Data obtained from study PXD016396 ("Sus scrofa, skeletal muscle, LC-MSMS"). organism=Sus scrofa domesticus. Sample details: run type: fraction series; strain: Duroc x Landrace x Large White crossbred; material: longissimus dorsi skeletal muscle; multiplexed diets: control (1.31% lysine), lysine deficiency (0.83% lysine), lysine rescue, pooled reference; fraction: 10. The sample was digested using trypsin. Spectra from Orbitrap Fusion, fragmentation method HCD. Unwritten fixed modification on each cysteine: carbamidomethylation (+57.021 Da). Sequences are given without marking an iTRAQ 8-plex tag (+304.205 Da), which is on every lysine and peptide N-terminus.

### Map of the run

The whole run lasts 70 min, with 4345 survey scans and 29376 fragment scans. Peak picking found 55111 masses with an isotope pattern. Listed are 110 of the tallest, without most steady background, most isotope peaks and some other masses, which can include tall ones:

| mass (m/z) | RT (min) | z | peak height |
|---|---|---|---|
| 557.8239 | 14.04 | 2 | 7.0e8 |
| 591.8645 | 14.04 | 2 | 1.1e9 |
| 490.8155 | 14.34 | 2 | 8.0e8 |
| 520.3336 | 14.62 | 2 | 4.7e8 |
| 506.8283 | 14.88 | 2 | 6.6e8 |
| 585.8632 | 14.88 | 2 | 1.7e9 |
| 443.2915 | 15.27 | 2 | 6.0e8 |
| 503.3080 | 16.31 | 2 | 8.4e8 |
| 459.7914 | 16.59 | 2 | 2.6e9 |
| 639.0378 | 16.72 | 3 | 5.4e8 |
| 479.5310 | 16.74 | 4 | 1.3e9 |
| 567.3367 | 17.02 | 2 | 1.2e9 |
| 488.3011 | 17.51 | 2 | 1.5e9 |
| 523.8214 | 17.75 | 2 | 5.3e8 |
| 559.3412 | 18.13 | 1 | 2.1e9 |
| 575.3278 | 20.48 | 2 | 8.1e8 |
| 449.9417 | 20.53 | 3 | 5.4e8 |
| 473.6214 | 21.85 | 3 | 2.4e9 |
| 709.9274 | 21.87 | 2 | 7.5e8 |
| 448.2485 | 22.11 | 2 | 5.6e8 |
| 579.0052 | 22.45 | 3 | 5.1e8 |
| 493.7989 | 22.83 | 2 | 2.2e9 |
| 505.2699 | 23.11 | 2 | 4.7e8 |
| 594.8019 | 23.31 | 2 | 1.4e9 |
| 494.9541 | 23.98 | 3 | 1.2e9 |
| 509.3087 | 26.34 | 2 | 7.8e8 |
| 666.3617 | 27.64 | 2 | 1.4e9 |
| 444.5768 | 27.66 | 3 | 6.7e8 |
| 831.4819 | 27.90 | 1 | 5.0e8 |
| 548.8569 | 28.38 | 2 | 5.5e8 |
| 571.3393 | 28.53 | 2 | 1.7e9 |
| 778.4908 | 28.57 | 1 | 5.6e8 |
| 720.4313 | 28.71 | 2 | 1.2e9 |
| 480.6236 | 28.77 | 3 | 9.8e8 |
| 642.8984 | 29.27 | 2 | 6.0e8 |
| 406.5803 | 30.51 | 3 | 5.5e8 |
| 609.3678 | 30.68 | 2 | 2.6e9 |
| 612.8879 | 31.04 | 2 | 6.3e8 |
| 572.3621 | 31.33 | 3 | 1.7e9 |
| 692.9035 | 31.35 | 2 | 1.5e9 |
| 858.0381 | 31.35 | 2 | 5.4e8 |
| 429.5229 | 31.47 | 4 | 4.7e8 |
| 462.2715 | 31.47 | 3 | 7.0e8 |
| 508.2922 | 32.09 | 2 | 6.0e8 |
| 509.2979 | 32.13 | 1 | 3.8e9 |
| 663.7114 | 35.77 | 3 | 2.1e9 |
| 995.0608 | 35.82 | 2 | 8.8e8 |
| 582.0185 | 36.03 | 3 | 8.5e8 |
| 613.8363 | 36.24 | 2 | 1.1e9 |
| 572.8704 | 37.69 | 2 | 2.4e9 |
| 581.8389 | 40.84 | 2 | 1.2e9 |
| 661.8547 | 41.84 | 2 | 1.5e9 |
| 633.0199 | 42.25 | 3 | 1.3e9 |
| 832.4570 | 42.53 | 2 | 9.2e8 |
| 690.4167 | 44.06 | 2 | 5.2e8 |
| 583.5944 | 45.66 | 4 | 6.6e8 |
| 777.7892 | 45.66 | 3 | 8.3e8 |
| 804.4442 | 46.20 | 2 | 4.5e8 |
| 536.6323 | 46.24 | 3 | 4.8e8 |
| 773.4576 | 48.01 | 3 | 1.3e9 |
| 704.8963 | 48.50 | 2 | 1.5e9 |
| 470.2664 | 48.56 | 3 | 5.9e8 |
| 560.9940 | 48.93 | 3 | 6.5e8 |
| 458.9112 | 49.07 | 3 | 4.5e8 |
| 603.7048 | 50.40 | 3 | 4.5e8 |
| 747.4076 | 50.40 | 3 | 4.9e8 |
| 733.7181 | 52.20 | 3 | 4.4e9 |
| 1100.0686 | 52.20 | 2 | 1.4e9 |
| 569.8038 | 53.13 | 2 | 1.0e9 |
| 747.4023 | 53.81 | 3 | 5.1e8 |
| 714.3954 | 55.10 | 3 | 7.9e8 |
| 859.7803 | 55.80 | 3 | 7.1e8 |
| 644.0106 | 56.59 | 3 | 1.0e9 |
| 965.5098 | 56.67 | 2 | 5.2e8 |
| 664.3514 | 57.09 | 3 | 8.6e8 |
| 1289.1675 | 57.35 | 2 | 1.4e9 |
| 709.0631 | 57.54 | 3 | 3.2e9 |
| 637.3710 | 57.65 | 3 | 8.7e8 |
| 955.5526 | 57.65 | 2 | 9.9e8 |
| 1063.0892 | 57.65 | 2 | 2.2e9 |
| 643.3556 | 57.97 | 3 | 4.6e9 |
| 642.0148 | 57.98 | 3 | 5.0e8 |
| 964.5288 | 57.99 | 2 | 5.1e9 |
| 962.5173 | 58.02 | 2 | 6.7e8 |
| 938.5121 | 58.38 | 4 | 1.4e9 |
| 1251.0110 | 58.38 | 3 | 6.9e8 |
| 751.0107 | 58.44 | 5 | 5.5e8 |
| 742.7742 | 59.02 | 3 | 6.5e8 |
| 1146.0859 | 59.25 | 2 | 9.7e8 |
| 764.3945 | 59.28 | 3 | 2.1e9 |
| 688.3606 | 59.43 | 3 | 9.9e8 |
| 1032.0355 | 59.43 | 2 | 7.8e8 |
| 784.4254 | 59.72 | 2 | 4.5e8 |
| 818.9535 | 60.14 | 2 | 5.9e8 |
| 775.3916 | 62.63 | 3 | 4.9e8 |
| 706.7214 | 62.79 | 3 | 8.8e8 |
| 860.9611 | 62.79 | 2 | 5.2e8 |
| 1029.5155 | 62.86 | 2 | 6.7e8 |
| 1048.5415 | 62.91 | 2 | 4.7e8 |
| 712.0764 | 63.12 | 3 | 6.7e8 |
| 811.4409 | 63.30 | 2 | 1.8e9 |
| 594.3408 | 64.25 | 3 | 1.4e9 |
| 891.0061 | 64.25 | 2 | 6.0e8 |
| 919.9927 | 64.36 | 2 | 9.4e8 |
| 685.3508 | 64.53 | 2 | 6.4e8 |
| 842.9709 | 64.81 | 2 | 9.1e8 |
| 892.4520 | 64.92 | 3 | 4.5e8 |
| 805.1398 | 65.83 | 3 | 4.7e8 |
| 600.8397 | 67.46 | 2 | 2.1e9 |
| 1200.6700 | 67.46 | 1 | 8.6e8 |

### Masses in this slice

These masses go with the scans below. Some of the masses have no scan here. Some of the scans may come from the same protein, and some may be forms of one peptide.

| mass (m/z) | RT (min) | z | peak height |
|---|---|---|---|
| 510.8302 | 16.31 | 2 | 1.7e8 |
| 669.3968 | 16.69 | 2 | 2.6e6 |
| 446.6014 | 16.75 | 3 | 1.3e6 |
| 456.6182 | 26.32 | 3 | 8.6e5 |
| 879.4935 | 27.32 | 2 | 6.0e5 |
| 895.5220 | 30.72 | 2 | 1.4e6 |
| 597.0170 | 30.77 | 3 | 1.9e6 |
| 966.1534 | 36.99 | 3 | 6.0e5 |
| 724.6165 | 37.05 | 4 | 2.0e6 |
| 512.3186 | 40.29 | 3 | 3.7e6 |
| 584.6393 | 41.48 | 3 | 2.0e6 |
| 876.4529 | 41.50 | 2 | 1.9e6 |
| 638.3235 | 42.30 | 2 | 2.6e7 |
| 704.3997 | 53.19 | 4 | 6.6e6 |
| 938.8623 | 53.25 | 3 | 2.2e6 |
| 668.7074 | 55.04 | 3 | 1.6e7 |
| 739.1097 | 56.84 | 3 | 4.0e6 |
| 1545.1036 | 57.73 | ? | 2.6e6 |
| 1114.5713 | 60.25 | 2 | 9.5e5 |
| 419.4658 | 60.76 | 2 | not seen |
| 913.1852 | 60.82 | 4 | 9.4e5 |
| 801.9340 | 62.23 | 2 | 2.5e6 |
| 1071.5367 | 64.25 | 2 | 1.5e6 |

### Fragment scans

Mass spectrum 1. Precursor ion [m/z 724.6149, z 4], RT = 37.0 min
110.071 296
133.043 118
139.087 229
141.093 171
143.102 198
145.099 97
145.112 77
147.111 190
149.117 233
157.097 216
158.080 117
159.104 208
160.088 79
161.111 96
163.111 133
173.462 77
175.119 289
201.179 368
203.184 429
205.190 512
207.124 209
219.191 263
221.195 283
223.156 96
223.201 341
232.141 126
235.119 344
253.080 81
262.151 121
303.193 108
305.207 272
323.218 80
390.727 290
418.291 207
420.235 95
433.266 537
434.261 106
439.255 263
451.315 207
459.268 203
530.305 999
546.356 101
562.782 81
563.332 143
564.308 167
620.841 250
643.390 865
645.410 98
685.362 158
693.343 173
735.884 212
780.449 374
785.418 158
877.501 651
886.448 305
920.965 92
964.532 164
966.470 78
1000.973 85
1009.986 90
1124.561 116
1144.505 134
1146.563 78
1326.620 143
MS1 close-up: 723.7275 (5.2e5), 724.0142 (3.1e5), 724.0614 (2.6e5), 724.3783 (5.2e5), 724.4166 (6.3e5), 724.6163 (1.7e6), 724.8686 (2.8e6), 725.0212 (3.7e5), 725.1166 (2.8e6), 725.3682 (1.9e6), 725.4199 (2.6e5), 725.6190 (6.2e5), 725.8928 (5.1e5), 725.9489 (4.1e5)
Explained peaks:
  175.119 y1 +R
  232.141 y2 +G
  459.268 y4 +NI
  530.305 y5 +A
  643.390 y6 +I
  780.449 y7 +H
  390.727 y7++
  877.501 y8 +P
  439.255 y8++
  964.532 y9 +S
  1124.561 y10 +C
  562.782 y10++
  1326.620 y12 +SD
  433.266 b1 +Q
  564.308 b2 +M
  563.332 b4++ +EK
  620.841 b5++ +D
  685.362 b6++ +E
  735.884 b7++ +T
  785.418 b8++ +V
  886.448 b10++ +SD
  966.470 b11++ +C
  1009.986 b12++ +S
  1000.973 b12-H2O++
  207.124 int(PH-CO)
  235.119 int(PH)
  110.071 imm H
  133.043 imm C(cam)
Proposed sequence: QMEKDETVSDCSPHIANIGR
Conf.: confident
From: F-actin-capping protein subunit beta (CAPZB, A0PFK7)

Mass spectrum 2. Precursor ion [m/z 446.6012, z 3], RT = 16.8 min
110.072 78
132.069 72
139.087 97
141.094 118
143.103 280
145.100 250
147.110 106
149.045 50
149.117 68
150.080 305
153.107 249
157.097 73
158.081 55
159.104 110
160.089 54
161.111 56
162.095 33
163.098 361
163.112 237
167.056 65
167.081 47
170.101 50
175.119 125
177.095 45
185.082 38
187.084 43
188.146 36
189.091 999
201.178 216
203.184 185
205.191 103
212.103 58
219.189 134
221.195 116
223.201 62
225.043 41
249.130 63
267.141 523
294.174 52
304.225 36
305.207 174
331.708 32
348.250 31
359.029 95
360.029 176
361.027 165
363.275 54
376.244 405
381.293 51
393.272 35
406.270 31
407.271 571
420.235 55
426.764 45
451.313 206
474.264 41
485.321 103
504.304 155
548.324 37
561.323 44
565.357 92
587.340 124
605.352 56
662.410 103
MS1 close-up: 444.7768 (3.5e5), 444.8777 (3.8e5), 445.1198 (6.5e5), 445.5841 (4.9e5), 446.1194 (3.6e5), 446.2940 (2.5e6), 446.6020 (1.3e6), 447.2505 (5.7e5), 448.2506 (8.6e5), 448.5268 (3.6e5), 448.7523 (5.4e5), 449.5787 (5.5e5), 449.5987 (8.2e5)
Explained peaks:
  451.313 y1 +K
  565.357 y2 +N
  662.410 y3 +P
  331.708 y3++
  376.244 b1 +A
  504.304 b2 +Q
  605.352 b3 +T
  548.324 y2-NH3
  587.340 b3-H2O
  348.250 a1
Proposed sequence: AQTAPNK
Conf.: probable
From: Alanine--tRNA ligase (AARS, A0A4X1ST55)

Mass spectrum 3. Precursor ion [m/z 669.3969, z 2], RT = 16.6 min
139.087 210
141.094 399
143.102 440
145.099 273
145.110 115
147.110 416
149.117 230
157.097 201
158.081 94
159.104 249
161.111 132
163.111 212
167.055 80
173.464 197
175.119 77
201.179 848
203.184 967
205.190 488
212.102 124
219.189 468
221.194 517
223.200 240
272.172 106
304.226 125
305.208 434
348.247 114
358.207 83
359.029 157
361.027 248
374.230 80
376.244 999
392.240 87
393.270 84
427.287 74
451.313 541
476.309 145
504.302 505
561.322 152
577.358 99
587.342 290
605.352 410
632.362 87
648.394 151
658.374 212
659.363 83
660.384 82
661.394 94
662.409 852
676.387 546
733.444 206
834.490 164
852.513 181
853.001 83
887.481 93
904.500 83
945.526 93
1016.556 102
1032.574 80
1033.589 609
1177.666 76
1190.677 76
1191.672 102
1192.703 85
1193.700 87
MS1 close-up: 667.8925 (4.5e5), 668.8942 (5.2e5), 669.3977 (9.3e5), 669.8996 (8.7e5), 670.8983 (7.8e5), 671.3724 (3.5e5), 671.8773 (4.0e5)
Same neutral mass as scan 2, in a different charge state and at about the same time. Recurring here: scan 2's b1, b2, b3, y1 and y3.
Explained peaks:
  451.313 y1 +K
  662.409 y3 +PN
  733.444 y4 +A
  834.490 y5 +T
  376.244 b1 +A
  504.302 b2 +Q
  605.352 b3 +T
  676.387 b4 +A
  887.481 b6 +PN
  945.526 y6-NH3
  587.342 b3-H2O
  658.374 b4-H2O
  659.363 b4-NH3
  348.247 a1
  476.309 a2
  577.358 a3
  648.394 a4
  305.208 whole tag
Proposed sequence: AQTAPNK
Conf.: confident
From: Alanine--tRNA ligase (AARS, A0A4X1ST55)

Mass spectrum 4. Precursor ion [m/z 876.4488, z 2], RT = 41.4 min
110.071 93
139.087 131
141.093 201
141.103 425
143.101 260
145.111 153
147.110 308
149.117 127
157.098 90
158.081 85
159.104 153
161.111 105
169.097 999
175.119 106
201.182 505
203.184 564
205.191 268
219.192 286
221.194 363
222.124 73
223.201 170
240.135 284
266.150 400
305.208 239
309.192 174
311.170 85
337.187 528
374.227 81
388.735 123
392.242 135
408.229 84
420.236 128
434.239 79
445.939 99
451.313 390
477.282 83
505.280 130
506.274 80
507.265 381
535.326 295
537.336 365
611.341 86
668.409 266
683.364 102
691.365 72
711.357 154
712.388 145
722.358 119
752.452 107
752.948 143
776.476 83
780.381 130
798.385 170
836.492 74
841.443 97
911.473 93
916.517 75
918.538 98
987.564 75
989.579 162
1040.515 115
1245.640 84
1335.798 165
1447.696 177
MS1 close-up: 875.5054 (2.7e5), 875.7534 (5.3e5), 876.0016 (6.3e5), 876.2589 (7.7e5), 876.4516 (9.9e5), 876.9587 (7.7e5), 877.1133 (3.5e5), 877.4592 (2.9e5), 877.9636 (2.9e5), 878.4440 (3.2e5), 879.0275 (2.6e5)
Explained peaks:
  451.313 y1 +K
  611.341 y2 +C
  712.388 y3 +T
  841.443 y4 +E
  1245.640 y8
  392.242 b1 +S
  507.265 b2 +D
  711.357 b4 +GF
  798.385 b5 +S
  911.473 b6 +I
  1040.515 b7 +E
  780.381 b5-H2O
  683.364 a4
  305.208 whole tag
Proposed sequence: SDGFSIETCK
Conf.: confident
From: Calpain-2 catalytic subunit (A0A8D1V4E1)

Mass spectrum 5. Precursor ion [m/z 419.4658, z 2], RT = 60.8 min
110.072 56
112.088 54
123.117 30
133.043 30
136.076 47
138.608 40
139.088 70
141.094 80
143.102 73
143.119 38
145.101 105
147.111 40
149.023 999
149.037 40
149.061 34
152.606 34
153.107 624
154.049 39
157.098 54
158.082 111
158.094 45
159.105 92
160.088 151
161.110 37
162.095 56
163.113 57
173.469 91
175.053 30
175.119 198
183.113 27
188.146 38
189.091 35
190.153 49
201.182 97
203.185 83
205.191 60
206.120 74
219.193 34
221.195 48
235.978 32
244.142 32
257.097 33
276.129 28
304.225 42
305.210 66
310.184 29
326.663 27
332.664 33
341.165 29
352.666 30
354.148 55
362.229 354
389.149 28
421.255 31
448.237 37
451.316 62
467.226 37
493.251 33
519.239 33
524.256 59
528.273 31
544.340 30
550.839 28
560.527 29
Explained peaks: nothing assigned
Proposed sequence: unidentified

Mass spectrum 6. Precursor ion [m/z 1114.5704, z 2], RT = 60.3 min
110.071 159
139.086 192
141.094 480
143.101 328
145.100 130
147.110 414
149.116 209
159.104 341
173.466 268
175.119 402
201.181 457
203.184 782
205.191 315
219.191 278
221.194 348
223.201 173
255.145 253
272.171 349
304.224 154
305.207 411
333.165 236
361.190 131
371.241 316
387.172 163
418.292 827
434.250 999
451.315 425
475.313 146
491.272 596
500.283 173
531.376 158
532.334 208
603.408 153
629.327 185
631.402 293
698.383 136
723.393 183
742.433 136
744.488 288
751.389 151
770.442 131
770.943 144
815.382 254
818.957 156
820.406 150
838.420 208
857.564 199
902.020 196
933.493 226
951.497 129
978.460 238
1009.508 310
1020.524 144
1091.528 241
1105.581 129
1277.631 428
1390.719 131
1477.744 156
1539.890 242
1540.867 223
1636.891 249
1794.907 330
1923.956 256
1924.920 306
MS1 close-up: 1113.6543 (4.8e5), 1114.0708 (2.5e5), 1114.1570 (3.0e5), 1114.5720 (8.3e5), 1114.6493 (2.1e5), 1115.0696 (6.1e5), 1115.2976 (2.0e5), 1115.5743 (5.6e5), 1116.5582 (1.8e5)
Explained peaks:
  175.119 y1 +R
  272.171 y2 +P
  371.241 y3 +V
  500.283 y4 +E
  629.327 y5 +E
  815.382 y7 +GE
  978.460 y8 +Y
  1091.528 y9 +L
  1277.631 y11 +SV
  1390.719 y12 +I
  1477.744 y13 +S
  1794.907 y16 +GPY
  434.250 b1 +E
  491.272 b2 +G
  751.389 b4 +PY
  838.420 b5 +S
  951.497 b6 +I
  255.145 y2-NH3
  820.406 b5-H2O
  933.493 b6-H2O
  1020.524 b7-H2O
  723.393 a4
  1105.581 p-H2O++
Proposed sequence: EGPYSISVLYGEEEVPR
Conf.: confident
From: Filamin A, alpha (FLNA, A0A0B8RSX6)

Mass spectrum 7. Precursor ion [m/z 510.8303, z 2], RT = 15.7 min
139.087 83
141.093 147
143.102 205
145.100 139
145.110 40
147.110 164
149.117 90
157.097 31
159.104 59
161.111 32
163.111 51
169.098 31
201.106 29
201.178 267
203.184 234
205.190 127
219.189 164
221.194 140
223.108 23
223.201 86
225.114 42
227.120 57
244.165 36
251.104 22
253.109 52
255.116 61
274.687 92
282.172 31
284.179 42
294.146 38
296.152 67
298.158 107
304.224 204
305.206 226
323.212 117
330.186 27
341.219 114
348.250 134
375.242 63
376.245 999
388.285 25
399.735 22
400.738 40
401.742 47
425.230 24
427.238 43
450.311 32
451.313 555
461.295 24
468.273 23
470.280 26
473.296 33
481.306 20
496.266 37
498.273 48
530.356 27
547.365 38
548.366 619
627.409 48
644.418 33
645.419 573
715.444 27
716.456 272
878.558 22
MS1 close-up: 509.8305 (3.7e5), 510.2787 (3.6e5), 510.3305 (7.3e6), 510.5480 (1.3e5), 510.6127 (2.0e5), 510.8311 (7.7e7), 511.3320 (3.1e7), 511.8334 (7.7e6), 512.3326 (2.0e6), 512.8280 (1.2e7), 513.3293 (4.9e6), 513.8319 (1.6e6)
Explained peaks: nothing assigned
Proposed sequence: not identified

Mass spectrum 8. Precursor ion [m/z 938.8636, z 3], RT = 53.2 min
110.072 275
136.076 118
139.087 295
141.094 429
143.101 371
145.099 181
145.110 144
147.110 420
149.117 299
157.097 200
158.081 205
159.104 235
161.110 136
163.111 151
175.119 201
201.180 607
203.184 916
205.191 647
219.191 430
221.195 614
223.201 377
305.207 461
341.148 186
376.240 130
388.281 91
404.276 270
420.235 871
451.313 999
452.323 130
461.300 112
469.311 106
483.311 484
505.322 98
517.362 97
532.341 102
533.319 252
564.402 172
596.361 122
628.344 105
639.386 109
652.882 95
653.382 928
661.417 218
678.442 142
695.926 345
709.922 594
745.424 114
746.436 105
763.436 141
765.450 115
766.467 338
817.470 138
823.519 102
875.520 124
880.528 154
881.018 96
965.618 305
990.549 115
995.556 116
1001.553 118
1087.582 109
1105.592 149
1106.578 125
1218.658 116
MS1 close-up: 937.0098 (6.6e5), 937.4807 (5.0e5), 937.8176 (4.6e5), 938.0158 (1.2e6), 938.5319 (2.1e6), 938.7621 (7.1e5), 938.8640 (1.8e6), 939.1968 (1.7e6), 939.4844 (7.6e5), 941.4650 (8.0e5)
Explained peaks:
  451.313 y1 +K
  564.402 y2 +I
  678.442 y3 +N
  420.235 b1 +D
  533.319 b2 +L
  965.618 b3 +K
  483.311 b3++
  596.361 b5++ +PE
  653.382 b6++ +N
  709.922 b7++ +I
  766.467 b8++ +L
  880.528 b10++ +LD
  661.417 y3-NH3
  875.520 y5-CH4SO
  990.549 y6-CH4SO
  1218.658 y8-CH4SO
  505.322 a2
Proposed sequence: DLKPENILLDDNM[+15.9949]NIK picked at isotope +1
Conf.: probable
From: phosphorylase kinase (PHKG1, A0A4X1T1A5)

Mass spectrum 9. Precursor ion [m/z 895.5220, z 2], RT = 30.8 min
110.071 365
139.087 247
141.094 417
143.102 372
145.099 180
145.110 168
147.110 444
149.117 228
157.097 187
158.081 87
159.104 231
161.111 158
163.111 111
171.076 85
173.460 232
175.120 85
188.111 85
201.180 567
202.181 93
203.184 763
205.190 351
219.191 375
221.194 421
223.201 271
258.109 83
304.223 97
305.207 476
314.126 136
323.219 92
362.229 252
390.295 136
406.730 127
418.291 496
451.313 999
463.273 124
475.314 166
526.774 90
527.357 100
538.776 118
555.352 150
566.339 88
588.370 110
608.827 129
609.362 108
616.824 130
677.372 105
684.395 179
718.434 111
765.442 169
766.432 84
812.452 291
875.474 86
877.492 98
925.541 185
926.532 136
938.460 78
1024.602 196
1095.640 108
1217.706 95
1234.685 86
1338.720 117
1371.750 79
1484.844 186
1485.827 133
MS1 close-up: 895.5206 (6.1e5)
Explained peaks:
  451.313 y1 +K
  566.339 y2 +D
  765.442 y4 +AQ
  1234.685 y8
  1371.750 y9 +H
  418.291 b1 +L
  555.352 b2 +H
  684.395 b3 +E
  812.452 b4 +Q
  925.541 b5 +L
  463.273 b5++
  1024.602 b6 +V
  1095.640 b7 +A
  1338.720 b9 +QD
  677.372 y3-NH3
  390.295 a1
  527.357 a2
  110.071 imm H
Proposed sequence: LHEQLVAQDK picked at isotope +1
Conf.: confident
From: Carnitine O-palmitoyltransferase 2, mitochondrial (A0A8D1I9E8)

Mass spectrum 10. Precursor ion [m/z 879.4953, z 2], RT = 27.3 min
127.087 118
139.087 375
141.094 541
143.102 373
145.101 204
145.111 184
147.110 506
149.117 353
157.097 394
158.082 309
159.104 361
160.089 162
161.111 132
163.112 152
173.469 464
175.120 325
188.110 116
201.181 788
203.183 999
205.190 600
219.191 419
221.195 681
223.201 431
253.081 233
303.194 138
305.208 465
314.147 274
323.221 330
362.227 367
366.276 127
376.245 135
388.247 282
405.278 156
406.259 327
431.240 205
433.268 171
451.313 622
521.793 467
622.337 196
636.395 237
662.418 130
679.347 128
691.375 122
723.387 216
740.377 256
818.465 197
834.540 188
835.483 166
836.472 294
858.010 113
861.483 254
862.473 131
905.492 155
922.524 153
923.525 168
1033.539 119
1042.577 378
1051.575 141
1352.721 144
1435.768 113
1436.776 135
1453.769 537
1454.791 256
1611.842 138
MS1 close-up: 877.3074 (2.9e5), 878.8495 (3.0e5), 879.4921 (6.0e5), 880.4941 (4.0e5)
Explained peaks:
  451.313 y1 +K
  636.395 y3 +GQ
  835.483 y5 +QA
  922.524 y6 +S
  1352.721 y10
  406.259 b1 +T
  622.337 b3 +SE
  723.387 b4 +T
  836.472 b5 +L
  1051.575 b7 +SQ
  818.465 b5-H2O
  905.492 b6-H2O
  1033.539 b7-H2O
  923.525 y6 isotope
Proposed sequence: TSETLSQAGQK
Conf.: confident
From: Tumor protein D52 (TPD52, A0A8D0RIZ9)

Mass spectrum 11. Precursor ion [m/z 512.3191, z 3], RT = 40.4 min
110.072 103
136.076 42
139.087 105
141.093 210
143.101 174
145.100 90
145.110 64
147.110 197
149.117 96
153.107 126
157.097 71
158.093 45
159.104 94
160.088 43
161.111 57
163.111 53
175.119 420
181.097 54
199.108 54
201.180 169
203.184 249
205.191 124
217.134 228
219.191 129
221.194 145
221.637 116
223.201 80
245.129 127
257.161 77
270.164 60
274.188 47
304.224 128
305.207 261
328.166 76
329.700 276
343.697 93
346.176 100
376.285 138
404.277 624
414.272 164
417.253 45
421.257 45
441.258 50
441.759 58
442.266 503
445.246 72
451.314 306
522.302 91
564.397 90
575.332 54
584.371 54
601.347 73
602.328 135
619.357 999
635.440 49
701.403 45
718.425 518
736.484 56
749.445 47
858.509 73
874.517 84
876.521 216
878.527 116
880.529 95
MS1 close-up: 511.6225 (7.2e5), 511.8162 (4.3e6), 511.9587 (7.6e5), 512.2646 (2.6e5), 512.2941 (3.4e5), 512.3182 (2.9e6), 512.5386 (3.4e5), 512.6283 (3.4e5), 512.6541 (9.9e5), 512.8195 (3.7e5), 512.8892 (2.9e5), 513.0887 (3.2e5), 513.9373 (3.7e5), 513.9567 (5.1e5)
Explained peaks:
  451.314 y1 +K
  564.397 y2 +L
  635.440 y3 +A
  736.484 y4 +T
  442.266 b1 +H
  221.637 b1++
  270.164 b2++ +P
  343.697 b3++ +F
  274.188 y2-NH3++
  441.759 b5-H2O++
  414.272 a1
  110.072 imm H
Proposed sequence: HPFLTALK
Conf.: confident
From: non-specific serine/threonine protein kinase (AKT2, A0A0B8RZS0)

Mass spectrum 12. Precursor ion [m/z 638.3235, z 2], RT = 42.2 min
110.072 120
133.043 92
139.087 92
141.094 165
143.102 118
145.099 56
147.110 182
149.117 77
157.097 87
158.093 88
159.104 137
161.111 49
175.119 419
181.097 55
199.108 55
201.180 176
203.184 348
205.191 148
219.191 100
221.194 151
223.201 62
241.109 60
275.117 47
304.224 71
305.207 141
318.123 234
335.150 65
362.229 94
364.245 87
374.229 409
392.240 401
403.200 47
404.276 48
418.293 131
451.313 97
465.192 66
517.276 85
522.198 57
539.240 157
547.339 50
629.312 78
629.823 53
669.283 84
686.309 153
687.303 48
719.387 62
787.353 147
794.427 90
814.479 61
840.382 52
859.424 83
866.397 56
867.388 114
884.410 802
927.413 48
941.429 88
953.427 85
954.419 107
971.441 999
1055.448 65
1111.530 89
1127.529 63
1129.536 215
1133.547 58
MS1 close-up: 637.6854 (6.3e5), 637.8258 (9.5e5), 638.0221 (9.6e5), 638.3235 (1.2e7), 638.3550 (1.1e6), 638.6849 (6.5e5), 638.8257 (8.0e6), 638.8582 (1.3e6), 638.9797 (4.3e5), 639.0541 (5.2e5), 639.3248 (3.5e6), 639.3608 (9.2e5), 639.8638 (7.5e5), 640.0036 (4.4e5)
Explained peaks:
  175.119 y1 +R
  335.150 y2 +C
  539.240 y4 +GF
  686.309 y5 +F
  787.353 y6 +T
  884.410 y7 +P
  158.093 y1-NH3
  318.123 y2-NH3
  465.192 y3-NH3
  669.283 y5-NH3
  866.397 y7-H2O
  867.388 y7-NH3
  403.200 int(PTFG)
  133.043 imm C(cam)
Proposed sequence: SPTFGFCR
Conf.: confident
From: Histidine-rich glycoprotein (A0A8D1ISJ5)

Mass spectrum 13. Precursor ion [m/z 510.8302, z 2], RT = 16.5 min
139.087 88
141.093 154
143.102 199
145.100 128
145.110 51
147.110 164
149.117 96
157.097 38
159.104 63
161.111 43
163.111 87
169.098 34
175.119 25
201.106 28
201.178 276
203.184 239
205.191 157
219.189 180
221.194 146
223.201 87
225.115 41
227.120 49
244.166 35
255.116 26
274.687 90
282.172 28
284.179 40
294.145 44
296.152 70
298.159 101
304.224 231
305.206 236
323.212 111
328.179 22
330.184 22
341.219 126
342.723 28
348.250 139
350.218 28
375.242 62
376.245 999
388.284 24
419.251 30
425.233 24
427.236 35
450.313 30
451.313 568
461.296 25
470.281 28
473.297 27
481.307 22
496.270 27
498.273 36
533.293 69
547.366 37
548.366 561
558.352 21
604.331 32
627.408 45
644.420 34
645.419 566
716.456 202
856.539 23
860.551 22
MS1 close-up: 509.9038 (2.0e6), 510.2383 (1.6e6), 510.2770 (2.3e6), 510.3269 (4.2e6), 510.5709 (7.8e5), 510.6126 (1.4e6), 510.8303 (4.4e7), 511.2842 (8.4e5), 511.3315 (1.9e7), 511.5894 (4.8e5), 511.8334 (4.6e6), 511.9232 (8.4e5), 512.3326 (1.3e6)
Explained peaks: nothing assigned
Proposed sequence: none found

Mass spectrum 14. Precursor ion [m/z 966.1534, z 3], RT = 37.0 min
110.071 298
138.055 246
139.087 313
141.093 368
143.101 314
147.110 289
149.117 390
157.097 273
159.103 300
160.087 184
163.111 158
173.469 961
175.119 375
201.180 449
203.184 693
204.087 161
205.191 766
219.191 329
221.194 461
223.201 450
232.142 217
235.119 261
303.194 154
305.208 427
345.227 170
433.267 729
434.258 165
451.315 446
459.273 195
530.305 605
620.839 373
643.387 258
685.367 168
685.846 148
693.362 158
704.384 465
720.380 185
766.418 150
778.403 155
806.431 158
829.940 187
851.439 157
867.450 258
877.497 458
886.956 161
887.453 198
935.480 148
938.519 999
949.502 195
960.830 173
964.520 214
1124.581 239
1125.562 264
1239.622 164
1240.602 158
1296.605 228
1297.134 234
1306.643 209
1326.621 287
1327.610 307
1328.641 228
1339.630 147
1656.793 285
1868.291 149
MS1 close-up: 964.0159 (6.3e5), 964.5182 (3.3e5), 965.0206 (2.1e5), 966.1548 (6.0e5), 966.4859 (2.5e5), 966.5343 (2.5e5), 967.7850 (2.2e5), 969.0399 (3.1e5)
Explained peaks:
  175.119 y1 +R
  232.142 y2 +G
  345.227 y3 +I
  459.273 y4 +N
  530.305 y5 +A
  643.387 y6 +I
  877.497 y8 +PH
  964.520 y9 +S
  1124.581 y10 +C
  1326.621 y12 +SD
  433.267 b1 +Q
  693.362 b3 +ME
  620.839 b5++ +KD
  685.367 b6++ +E
  110.071 imm H
Proposed sequence: QMEKDETVSDCSPHIANIGR picked at isotope +1
Conf.: confident
From: F-actin-capping protein subunit beta (CAPZB, A0PFK7)

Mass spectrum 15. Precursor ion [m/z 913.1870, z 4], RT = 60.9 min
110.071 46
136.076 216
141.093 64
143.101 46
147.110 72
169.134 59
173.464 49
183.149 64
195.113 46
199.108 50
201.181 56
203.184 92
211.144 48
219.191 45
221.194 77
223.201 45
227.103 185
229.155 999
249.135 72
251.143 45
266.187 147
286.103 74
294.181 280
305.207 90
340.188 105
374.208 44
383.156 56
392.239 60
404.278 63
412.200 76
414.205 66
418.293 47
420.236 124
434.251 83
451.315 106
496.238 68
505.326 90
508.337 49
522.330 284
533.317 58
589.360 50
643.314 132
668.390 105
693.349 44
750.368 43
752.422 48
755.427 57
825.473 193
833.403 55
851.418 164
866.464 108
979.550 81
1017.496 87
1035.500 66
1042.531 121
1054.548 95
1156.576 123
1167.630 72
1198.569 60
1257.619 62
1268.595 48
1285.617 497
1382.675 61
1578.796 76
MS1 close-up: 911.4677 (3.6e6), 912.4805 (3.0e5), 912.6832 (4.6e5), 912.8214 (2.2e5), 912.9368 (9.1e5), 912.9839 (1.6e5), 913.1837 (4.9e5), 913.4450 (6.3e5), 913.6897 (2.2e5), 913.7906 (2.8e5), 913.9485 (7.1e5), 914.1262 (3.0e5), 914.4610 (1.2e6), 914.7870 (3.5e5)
Explained peaks:
  451.315 y1 +K
  508.337 y2 +G
  825.473 y5 +PGY
  434.251 b1 +E
  533.317 b2 +V
  693.349 b3 +C
  750.368 b4 +G
  851.418 b5 +T
  1035.500 b7 +PS
  1198.569 b8 +Y
  1382.675 b10 +LA
  833.403 b5-H2O
  1017.496 b7-H2O
  505.326 a2
  110.071 imm H
  136.076 imm Y
Proposed sequence: EVCGTPSYLAPEIIECSMNDDHPGYGK picked at isotope +2
Conf.: probable
From: phosphorylase kinase (PHKG1, A0A4X1T1A5)

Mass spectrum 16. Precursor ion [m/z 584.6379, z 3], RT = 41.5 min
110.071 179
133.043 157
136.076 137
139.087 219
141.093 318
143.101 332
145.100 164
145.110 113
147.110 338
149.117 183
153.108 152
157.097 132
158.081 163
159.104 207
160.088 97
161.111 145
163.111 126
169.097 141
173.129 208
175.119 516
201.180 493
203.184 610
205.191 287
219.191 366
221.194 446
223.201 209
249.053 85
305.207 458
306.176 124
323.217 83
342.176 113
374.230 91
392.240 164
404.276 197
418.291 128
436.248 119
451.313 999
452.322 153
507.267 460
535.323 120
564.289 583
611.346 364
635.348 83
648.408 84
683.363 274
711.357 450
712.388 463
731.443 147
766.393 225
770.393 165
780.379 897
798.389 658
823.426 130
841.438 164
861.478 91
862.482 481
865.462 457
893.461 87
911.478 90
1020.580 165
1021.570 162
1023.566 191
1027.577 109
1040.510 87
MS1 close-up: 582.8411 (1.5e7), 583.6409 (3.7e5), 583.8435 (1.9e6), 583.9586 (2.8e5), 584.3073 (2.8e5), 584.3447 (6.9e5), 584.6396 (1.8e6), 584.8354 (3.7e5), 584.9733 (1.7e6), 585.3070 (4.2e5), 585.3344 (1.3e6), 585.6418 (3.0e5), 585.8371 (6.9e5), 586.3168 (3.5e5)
The same neutral mass as scan 4, in a different charge state and at about the same time. Shared peaks include scan 4's b4, b5, b6, b7, y1, y2, y3 and y4.
Explained peaks:
  451.313 y1 +K
  611.346 y2 +C
  306.176 y2++
  712.388 y3 +T
  841.438 y4 +E
  392.240 b1 +S
  507.267 b2 +D
  564.289 b3 +G
  711.357 b4 +F
  798.389 b5 +S
  911.478 b6 +I
  1040.510 b7 +E
  823.426 y4-H2O
  780.379 b5-H2O
  893.461 b6-H2O
  683.363 a4
  770.393 a5
  133.043 imm C(cam)
Proposed sequence: SDGFSIETCK
Conf.: confident
From: Calpain-2 catalytic subunit (A0A8D1V4E1)

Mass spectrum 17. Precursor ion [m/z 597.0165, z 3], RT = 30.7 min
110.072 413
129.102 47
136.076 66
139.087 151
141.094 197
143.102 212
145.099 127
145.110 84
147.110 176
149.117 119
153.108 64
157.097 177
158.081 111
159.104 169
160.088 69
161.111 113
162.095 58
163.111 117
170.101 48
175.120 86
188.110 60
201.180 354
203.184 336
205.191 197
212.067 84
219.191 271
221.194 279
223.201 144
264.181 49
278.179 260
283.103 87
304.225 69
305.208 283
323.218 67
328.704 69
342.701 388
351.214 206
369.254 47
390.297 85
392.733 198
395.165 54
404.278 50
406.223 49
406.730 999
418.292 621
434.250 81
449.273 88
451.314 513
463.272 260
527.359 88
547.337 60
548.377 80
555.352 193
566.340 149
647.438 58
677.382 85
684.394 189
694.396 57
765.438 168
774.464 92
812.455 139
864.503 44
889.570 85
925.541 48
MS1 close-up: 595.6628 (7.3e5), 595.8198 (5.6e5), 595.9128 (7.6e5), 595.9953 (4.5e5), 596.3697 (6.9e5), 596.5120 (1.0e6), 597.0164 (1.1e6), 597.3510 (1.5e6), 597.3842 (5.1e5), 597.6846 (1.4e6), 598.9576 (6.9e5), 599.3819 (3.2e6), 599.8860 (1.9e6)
Explained peaks:
  451.314 y1 +K
  566.340 y2 +D
  694.396 y3 +Q
  765.438 y4 +A
  864.503 y5 +V
  418.292 b1 +L
  555.352 b2 +H
  278.179 b2++
  684.394 b3 +E
  342.701 b3++
  812.455 b4 +Q
  406.730 b4++
  925.541 b5 +L
  463.272 b5++
  677.382 y3-NH3
  390.297 a1
  527.359 a2
  395.165 int(HEQ)
  110.072 imm H
Proposed sequence: LHEQLVAQDK
Conf.: confident
From: Carnitine O-palmitoyltransferase 2, mitochondrial (A0A8D1I9E8)

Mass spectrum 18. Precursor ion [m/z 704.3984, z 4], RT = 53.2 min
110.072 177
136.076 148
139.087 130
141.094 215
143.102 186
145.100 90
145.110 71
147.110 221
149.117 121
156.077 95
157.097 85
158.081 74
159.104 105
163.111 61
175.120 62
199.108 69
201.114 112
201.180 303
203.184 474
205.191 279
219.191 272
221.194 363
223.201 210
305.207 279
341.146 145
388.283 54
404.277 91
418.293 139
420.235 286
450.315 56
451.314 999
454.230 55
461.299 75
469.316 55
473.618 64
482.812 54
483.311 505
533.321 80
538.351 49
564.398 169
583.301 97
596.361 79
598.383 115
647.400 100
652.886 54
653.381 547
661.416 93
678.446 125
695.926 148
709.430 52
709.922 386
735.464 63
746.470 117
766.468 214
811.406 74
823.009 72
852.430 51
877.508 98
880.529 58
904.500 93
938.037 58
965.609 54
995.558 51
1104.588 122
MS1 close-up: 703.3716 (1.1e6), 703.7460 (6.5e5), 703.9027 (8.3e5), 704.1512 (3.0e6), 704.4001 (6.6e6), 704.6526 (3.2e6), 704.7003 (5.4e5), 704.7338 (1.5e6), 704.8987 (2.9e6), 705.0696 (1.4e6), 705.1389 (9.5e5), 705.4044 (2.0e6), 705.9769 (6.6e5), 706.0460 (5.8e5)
Explained peaks:
  451.314 y1 +K
  564.398 y2 +I
  678.446 y3 +N
  420.235 b1 +D
  533.321 b2 +L
  965.609 b3 +K
  483.311 b3++
  596.361 b5++ +PE
  653.381 b6++ +N
  709.922 b7++ +I
  766.468 b8++ +L
  823.009 b9++ +L
  880.529 b10++ +D
  938.037 b11++ +D
  661.416 y3-NH3
  341.146 int(PEN)
  454.230 int(PENI)
Proposed sequence: DLKPENILLDDNM[+15.9949]NIK picked at isotope +1
Conf.: probable
Next best: DLKPENILLDDN[+0.9840]M[+15.9949]NIK (unlikely)
Either deamidation, or the instrument picked a heavier isotope.
From: phosphorylase kinase (PHKG1, A0A4X1T1A5)

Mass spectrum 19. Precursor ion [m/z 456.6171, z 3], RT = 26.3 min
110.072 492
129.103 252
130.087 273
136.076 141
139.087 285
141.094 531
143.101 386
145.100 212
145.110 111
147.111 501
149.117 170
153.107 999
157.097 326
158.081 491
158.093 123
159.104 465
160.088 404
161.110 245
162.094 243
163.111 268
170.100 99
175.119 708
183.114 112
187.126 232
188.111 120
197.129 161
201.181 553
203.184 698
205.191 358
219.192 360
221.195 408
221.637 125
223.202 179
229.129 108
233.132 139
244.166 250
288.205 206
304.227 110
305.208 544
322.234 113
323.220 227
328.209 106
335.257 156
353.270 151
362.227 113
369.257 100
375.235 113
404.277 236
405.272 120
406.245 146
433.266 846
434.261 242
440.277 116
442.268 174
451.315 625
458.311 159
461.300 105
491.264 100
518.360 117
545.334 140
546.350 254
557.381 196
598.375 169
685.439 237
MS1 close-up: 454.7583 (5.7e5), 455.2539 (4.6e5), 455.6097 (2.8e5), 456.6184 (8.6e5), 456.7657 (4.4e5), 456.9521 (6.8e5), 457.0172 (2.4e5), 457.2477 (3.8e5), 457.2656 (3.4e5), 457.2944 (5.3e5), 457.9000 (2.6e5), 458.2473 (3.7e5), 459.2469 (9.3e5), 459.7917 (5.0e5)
Explained peaks:
  175.119 y1 +R
  458.311 y4 +IVA
  557.381 y5 +V
  685.439 y6 +Q
  433.266 b1 +Q
  546.350 b2 +L
  406.245 b4++ +HQ
  158.093 y1-NH3
  229.129 y2-NH3
  405.272 a1
  518.360 a2
  110.072 imm H
Proposed sequence: QLHQVIVAR
Conf.: confident
From: Calpain-2 catalytic subunit (A0A8D1V4E1)

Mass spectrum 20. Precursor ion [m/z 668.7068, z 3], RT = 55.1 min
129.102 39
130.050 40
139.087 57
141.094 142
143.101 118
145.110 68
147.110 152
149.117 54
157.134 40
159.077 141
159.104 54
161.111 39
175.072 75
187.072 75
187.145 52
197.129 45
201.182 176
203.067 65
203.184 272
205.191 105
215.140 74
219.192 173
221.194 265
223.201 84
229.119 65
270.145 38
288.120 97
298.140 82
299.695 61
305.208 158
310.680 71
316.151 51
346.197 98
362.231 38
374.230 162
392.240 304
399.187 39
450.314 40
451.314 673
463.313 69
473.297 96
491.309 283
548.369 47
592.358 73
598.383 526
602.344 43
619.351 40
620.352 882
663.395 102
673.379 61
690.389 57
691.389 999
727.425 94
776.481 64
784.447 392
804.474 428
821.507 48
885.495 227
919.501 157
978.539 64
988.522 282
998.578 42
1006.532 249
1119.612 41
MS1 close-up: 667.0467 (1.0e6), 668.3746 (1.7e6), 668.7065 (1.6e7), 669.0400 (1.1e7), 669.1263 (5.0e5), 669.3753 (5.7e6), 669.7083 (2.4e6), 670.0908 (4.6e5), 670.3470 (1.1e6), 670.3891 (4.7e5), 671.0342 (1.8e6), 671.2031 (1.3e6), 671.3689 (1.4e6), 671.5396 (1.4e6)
Explained peaks:
  451.314 y1 +K
  885.495 y5
  804.474 b5
  919.501 b6 +D
  1119.612 b8 +LS
  776.481 a5
  305.208 whole tag
Proposed sequence: LLESGDLSM[+15.9949]SSIK
Conf.: possible
Next best: LLESGDSLM[+15.9949]SSIK (unlikely)
Two adjacent residues could be the other way round.
From: AP-3 complex subunit delta-1 (AP3D1, A0A8D1QL62), if the peptide is right

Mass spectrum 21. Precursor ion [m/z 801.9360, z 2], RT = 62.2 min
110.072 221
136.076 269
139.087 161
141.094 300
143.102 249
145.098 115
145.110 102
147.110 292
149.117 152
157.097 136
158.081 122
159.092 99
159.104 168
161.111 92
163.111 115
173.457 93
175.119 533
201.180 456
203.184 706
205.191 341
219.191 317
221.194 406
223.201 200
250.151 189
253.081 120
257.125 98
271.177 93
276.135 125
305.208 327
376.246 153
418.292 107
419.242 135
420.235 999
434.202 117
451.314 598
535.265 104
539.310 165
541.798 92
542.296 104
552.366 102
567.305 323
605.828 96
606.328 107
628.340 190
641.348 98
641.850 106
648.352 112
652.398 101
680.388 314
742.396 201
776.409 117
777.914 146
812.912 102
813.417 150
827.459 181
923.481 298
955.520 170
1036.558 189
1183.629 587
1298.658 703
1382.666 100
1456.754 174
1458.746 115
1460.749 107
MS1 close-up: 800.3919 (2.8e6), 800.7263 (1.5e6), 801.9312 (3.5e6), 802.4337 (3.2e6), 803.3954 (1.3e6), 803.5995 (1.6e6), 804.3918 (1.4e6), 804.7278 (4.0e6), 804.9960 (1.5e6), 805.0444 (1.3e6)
Explained peaks:
  175.119 y1 +R
  419.242 y3 +ML
  648.352 y5 +QT
  776.409 y6 +Q
  923.481 y7 +F
  1036.558 y8 +L
  1183.629 y9 +F
  420.235 b1 +D
  567.305 b2 +F
  680.388 b3 +L
  827.459 b4 +F
  955.520 b5 +Q
  271.177 y2-NH3
  1298.658 b8-NH3
  539.310 a2
  652.398 a3
Proposed sequence: DFLFQQTMLR
Conf.: confident
From: Lactoylglutathione lyase (GLO1, A0A0B8RTN5)

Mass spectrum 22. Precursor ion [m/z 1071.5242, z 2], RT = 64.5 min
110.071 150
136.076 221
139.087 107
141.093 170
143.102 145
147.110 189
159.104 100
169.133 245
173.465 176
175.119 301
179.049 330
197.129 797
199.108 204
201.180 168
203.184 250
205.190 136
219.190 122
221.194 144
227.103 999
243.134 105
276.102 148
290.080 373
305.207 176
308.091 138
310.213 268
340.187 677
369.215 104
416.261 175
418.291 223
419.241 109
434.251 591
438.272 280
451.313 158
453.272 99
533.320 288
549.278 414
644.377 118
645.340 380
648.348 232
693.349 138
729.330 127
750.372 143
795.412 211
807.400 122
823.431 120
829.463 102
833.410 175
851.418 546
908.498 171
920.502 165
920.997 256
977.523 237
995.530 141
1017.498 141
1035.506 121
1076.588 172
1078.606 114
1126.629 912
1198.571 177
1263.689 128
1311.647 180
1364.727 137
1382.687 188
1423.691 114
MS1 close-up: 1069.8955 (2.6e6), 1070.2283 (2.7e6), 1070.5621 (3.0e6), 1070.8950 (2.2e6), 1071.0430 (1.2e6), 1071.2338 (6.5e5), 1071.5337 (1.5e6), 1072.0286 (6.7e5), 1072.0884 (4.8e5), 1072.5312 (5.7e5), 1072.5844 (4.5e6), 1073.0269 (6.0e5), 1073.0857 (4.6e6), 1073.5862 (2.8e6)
Explained peaks:
  179.049 y1 +C
  308.091 y2 +E
  434.251 b1 +E
  533.320 b2 +V
  693.349 b3 +C
  750.372 b4 +G
  851.418 b5 +T
  1035.506 b7 +PS
  1198.571 b8 +Y
  1311.647 b9 +L
  1382.687 b10 +A
  290.080 y2-H2O
  833.410 b5-H2O
  1017.498 b7-H2O
  340.187 int(PEI)
  453.272 int(PEII)
  136.076 imm Y
Proposed sequence: EVCGTPSYLAPEIIEC
Conf.: confident
From: phosphorylase kinase (PHKG1, A0A4X1T1A5)

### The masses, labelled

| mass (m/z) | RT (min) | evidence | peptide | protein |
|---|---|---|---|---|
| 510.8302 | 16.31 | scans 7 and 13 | not assigned | - |
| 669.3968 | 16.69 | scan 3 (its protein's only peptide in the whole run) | AQTAPNK | AARS (rests on one peptide) |
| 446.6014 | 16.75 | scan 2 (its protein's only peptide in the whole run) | AQTAPNK | AARS (rests on one peptide) |
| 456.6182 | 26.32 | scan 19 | QLHQVIVAR | Calpain-2 catalytic subunit (A0A8D1V4E1) |
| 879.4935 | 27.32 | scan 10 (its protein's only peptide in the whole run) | TSETLSQAGQK | TPD52 (rests on one peptide) |
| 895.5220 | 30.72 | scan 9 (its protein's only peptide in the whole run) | LHEQLVAQDK picked at isotope +1 | Carnitine O-palmitoyltransferase 2, mitochondrial (A0A8D1I9E8) (rests on one peptide) |
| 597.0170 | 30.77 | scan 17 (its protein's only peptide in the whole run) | LHEQLVAQDK | Carnitine O-palmitoyltransferase 2, mitochondrial (A0A8D1I9E8) (rests on one peptide) |
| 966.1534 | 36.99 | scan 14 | QMEKDETVSDCSPHIANIGR picked at isotope +1 | CAPZB |
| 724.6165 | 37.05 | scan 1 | QMEKDETVSDCSPHIANIGR | CAPZB |
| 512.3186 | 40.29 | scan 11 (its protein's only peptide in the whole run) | HPFLTALK | AKT2 (rests on one peptide) |
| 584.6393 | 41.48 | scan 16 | SDGFSIETCK | Calpain-2 catalytic subunit (A0A8D1V4E1) |
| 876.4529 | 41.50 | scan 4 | SDGFSIETCK | Calpain-2 catalytic subunit (A0A8D1V4E1) |
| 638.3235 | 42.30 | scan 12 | SPTFGFCR | Histidine-rich glycoprotein (A0A8D1ISJ5) |
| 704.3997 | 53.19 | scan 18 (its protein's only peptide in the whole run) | DLKPENILLDDNM[+15.9949]NIK picked at isotope +1 | PHKG1 (rests on one peptide) |
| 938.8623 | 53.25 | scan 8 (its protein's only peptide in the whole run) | DLKPENILLDDNM[+15.9949]NIK picked at isotope +1 | PHKG1 (rests on one peptide) |
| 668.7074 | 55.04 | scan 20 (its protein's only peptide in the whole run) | LLESGDLSM[+15.9949]SSIK (uncertain) | AP3D1, if the peptide is right (rests on one peptide) |
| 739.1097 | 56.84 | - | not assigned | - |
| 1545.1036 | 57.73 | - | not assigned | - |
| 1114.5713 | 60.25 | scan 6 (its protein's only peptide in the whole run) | EGPYSISVLYGEEEVPR | FLNA (rests on one peptide) |
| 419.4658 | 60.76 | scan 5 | not assigned | - |
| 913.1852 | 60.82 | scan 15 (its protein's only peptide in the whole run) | EVCGTPSYLAPEIIECSMNDDHPGYGK picked at isotope +2 | PHKG1 (rests on one peptide) |
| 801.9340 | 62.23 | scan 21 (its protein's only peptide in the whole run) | DFLFQQTMLR | GLO1 (rests on one peptide) |
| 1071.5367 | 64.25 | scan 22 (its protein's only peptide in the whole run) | EVCGTPSYLAPEIIEC | PHKG1 (rests on one peptide) |

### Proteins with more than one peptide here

- Scans 4, 16 and 19: 2 peptides of Calpain-2 catalytic subunit (A0A8D1V4E1). These scans cover residues 758-767 and 830-838 of its 889 residues.
- Scans 8, 15, 18 and 22: 3 peptides of phosphorylase kinase (PHKG1, A0A4X1T1A5). These scans cover residues 128-143 and 161-187 of its 440 residues.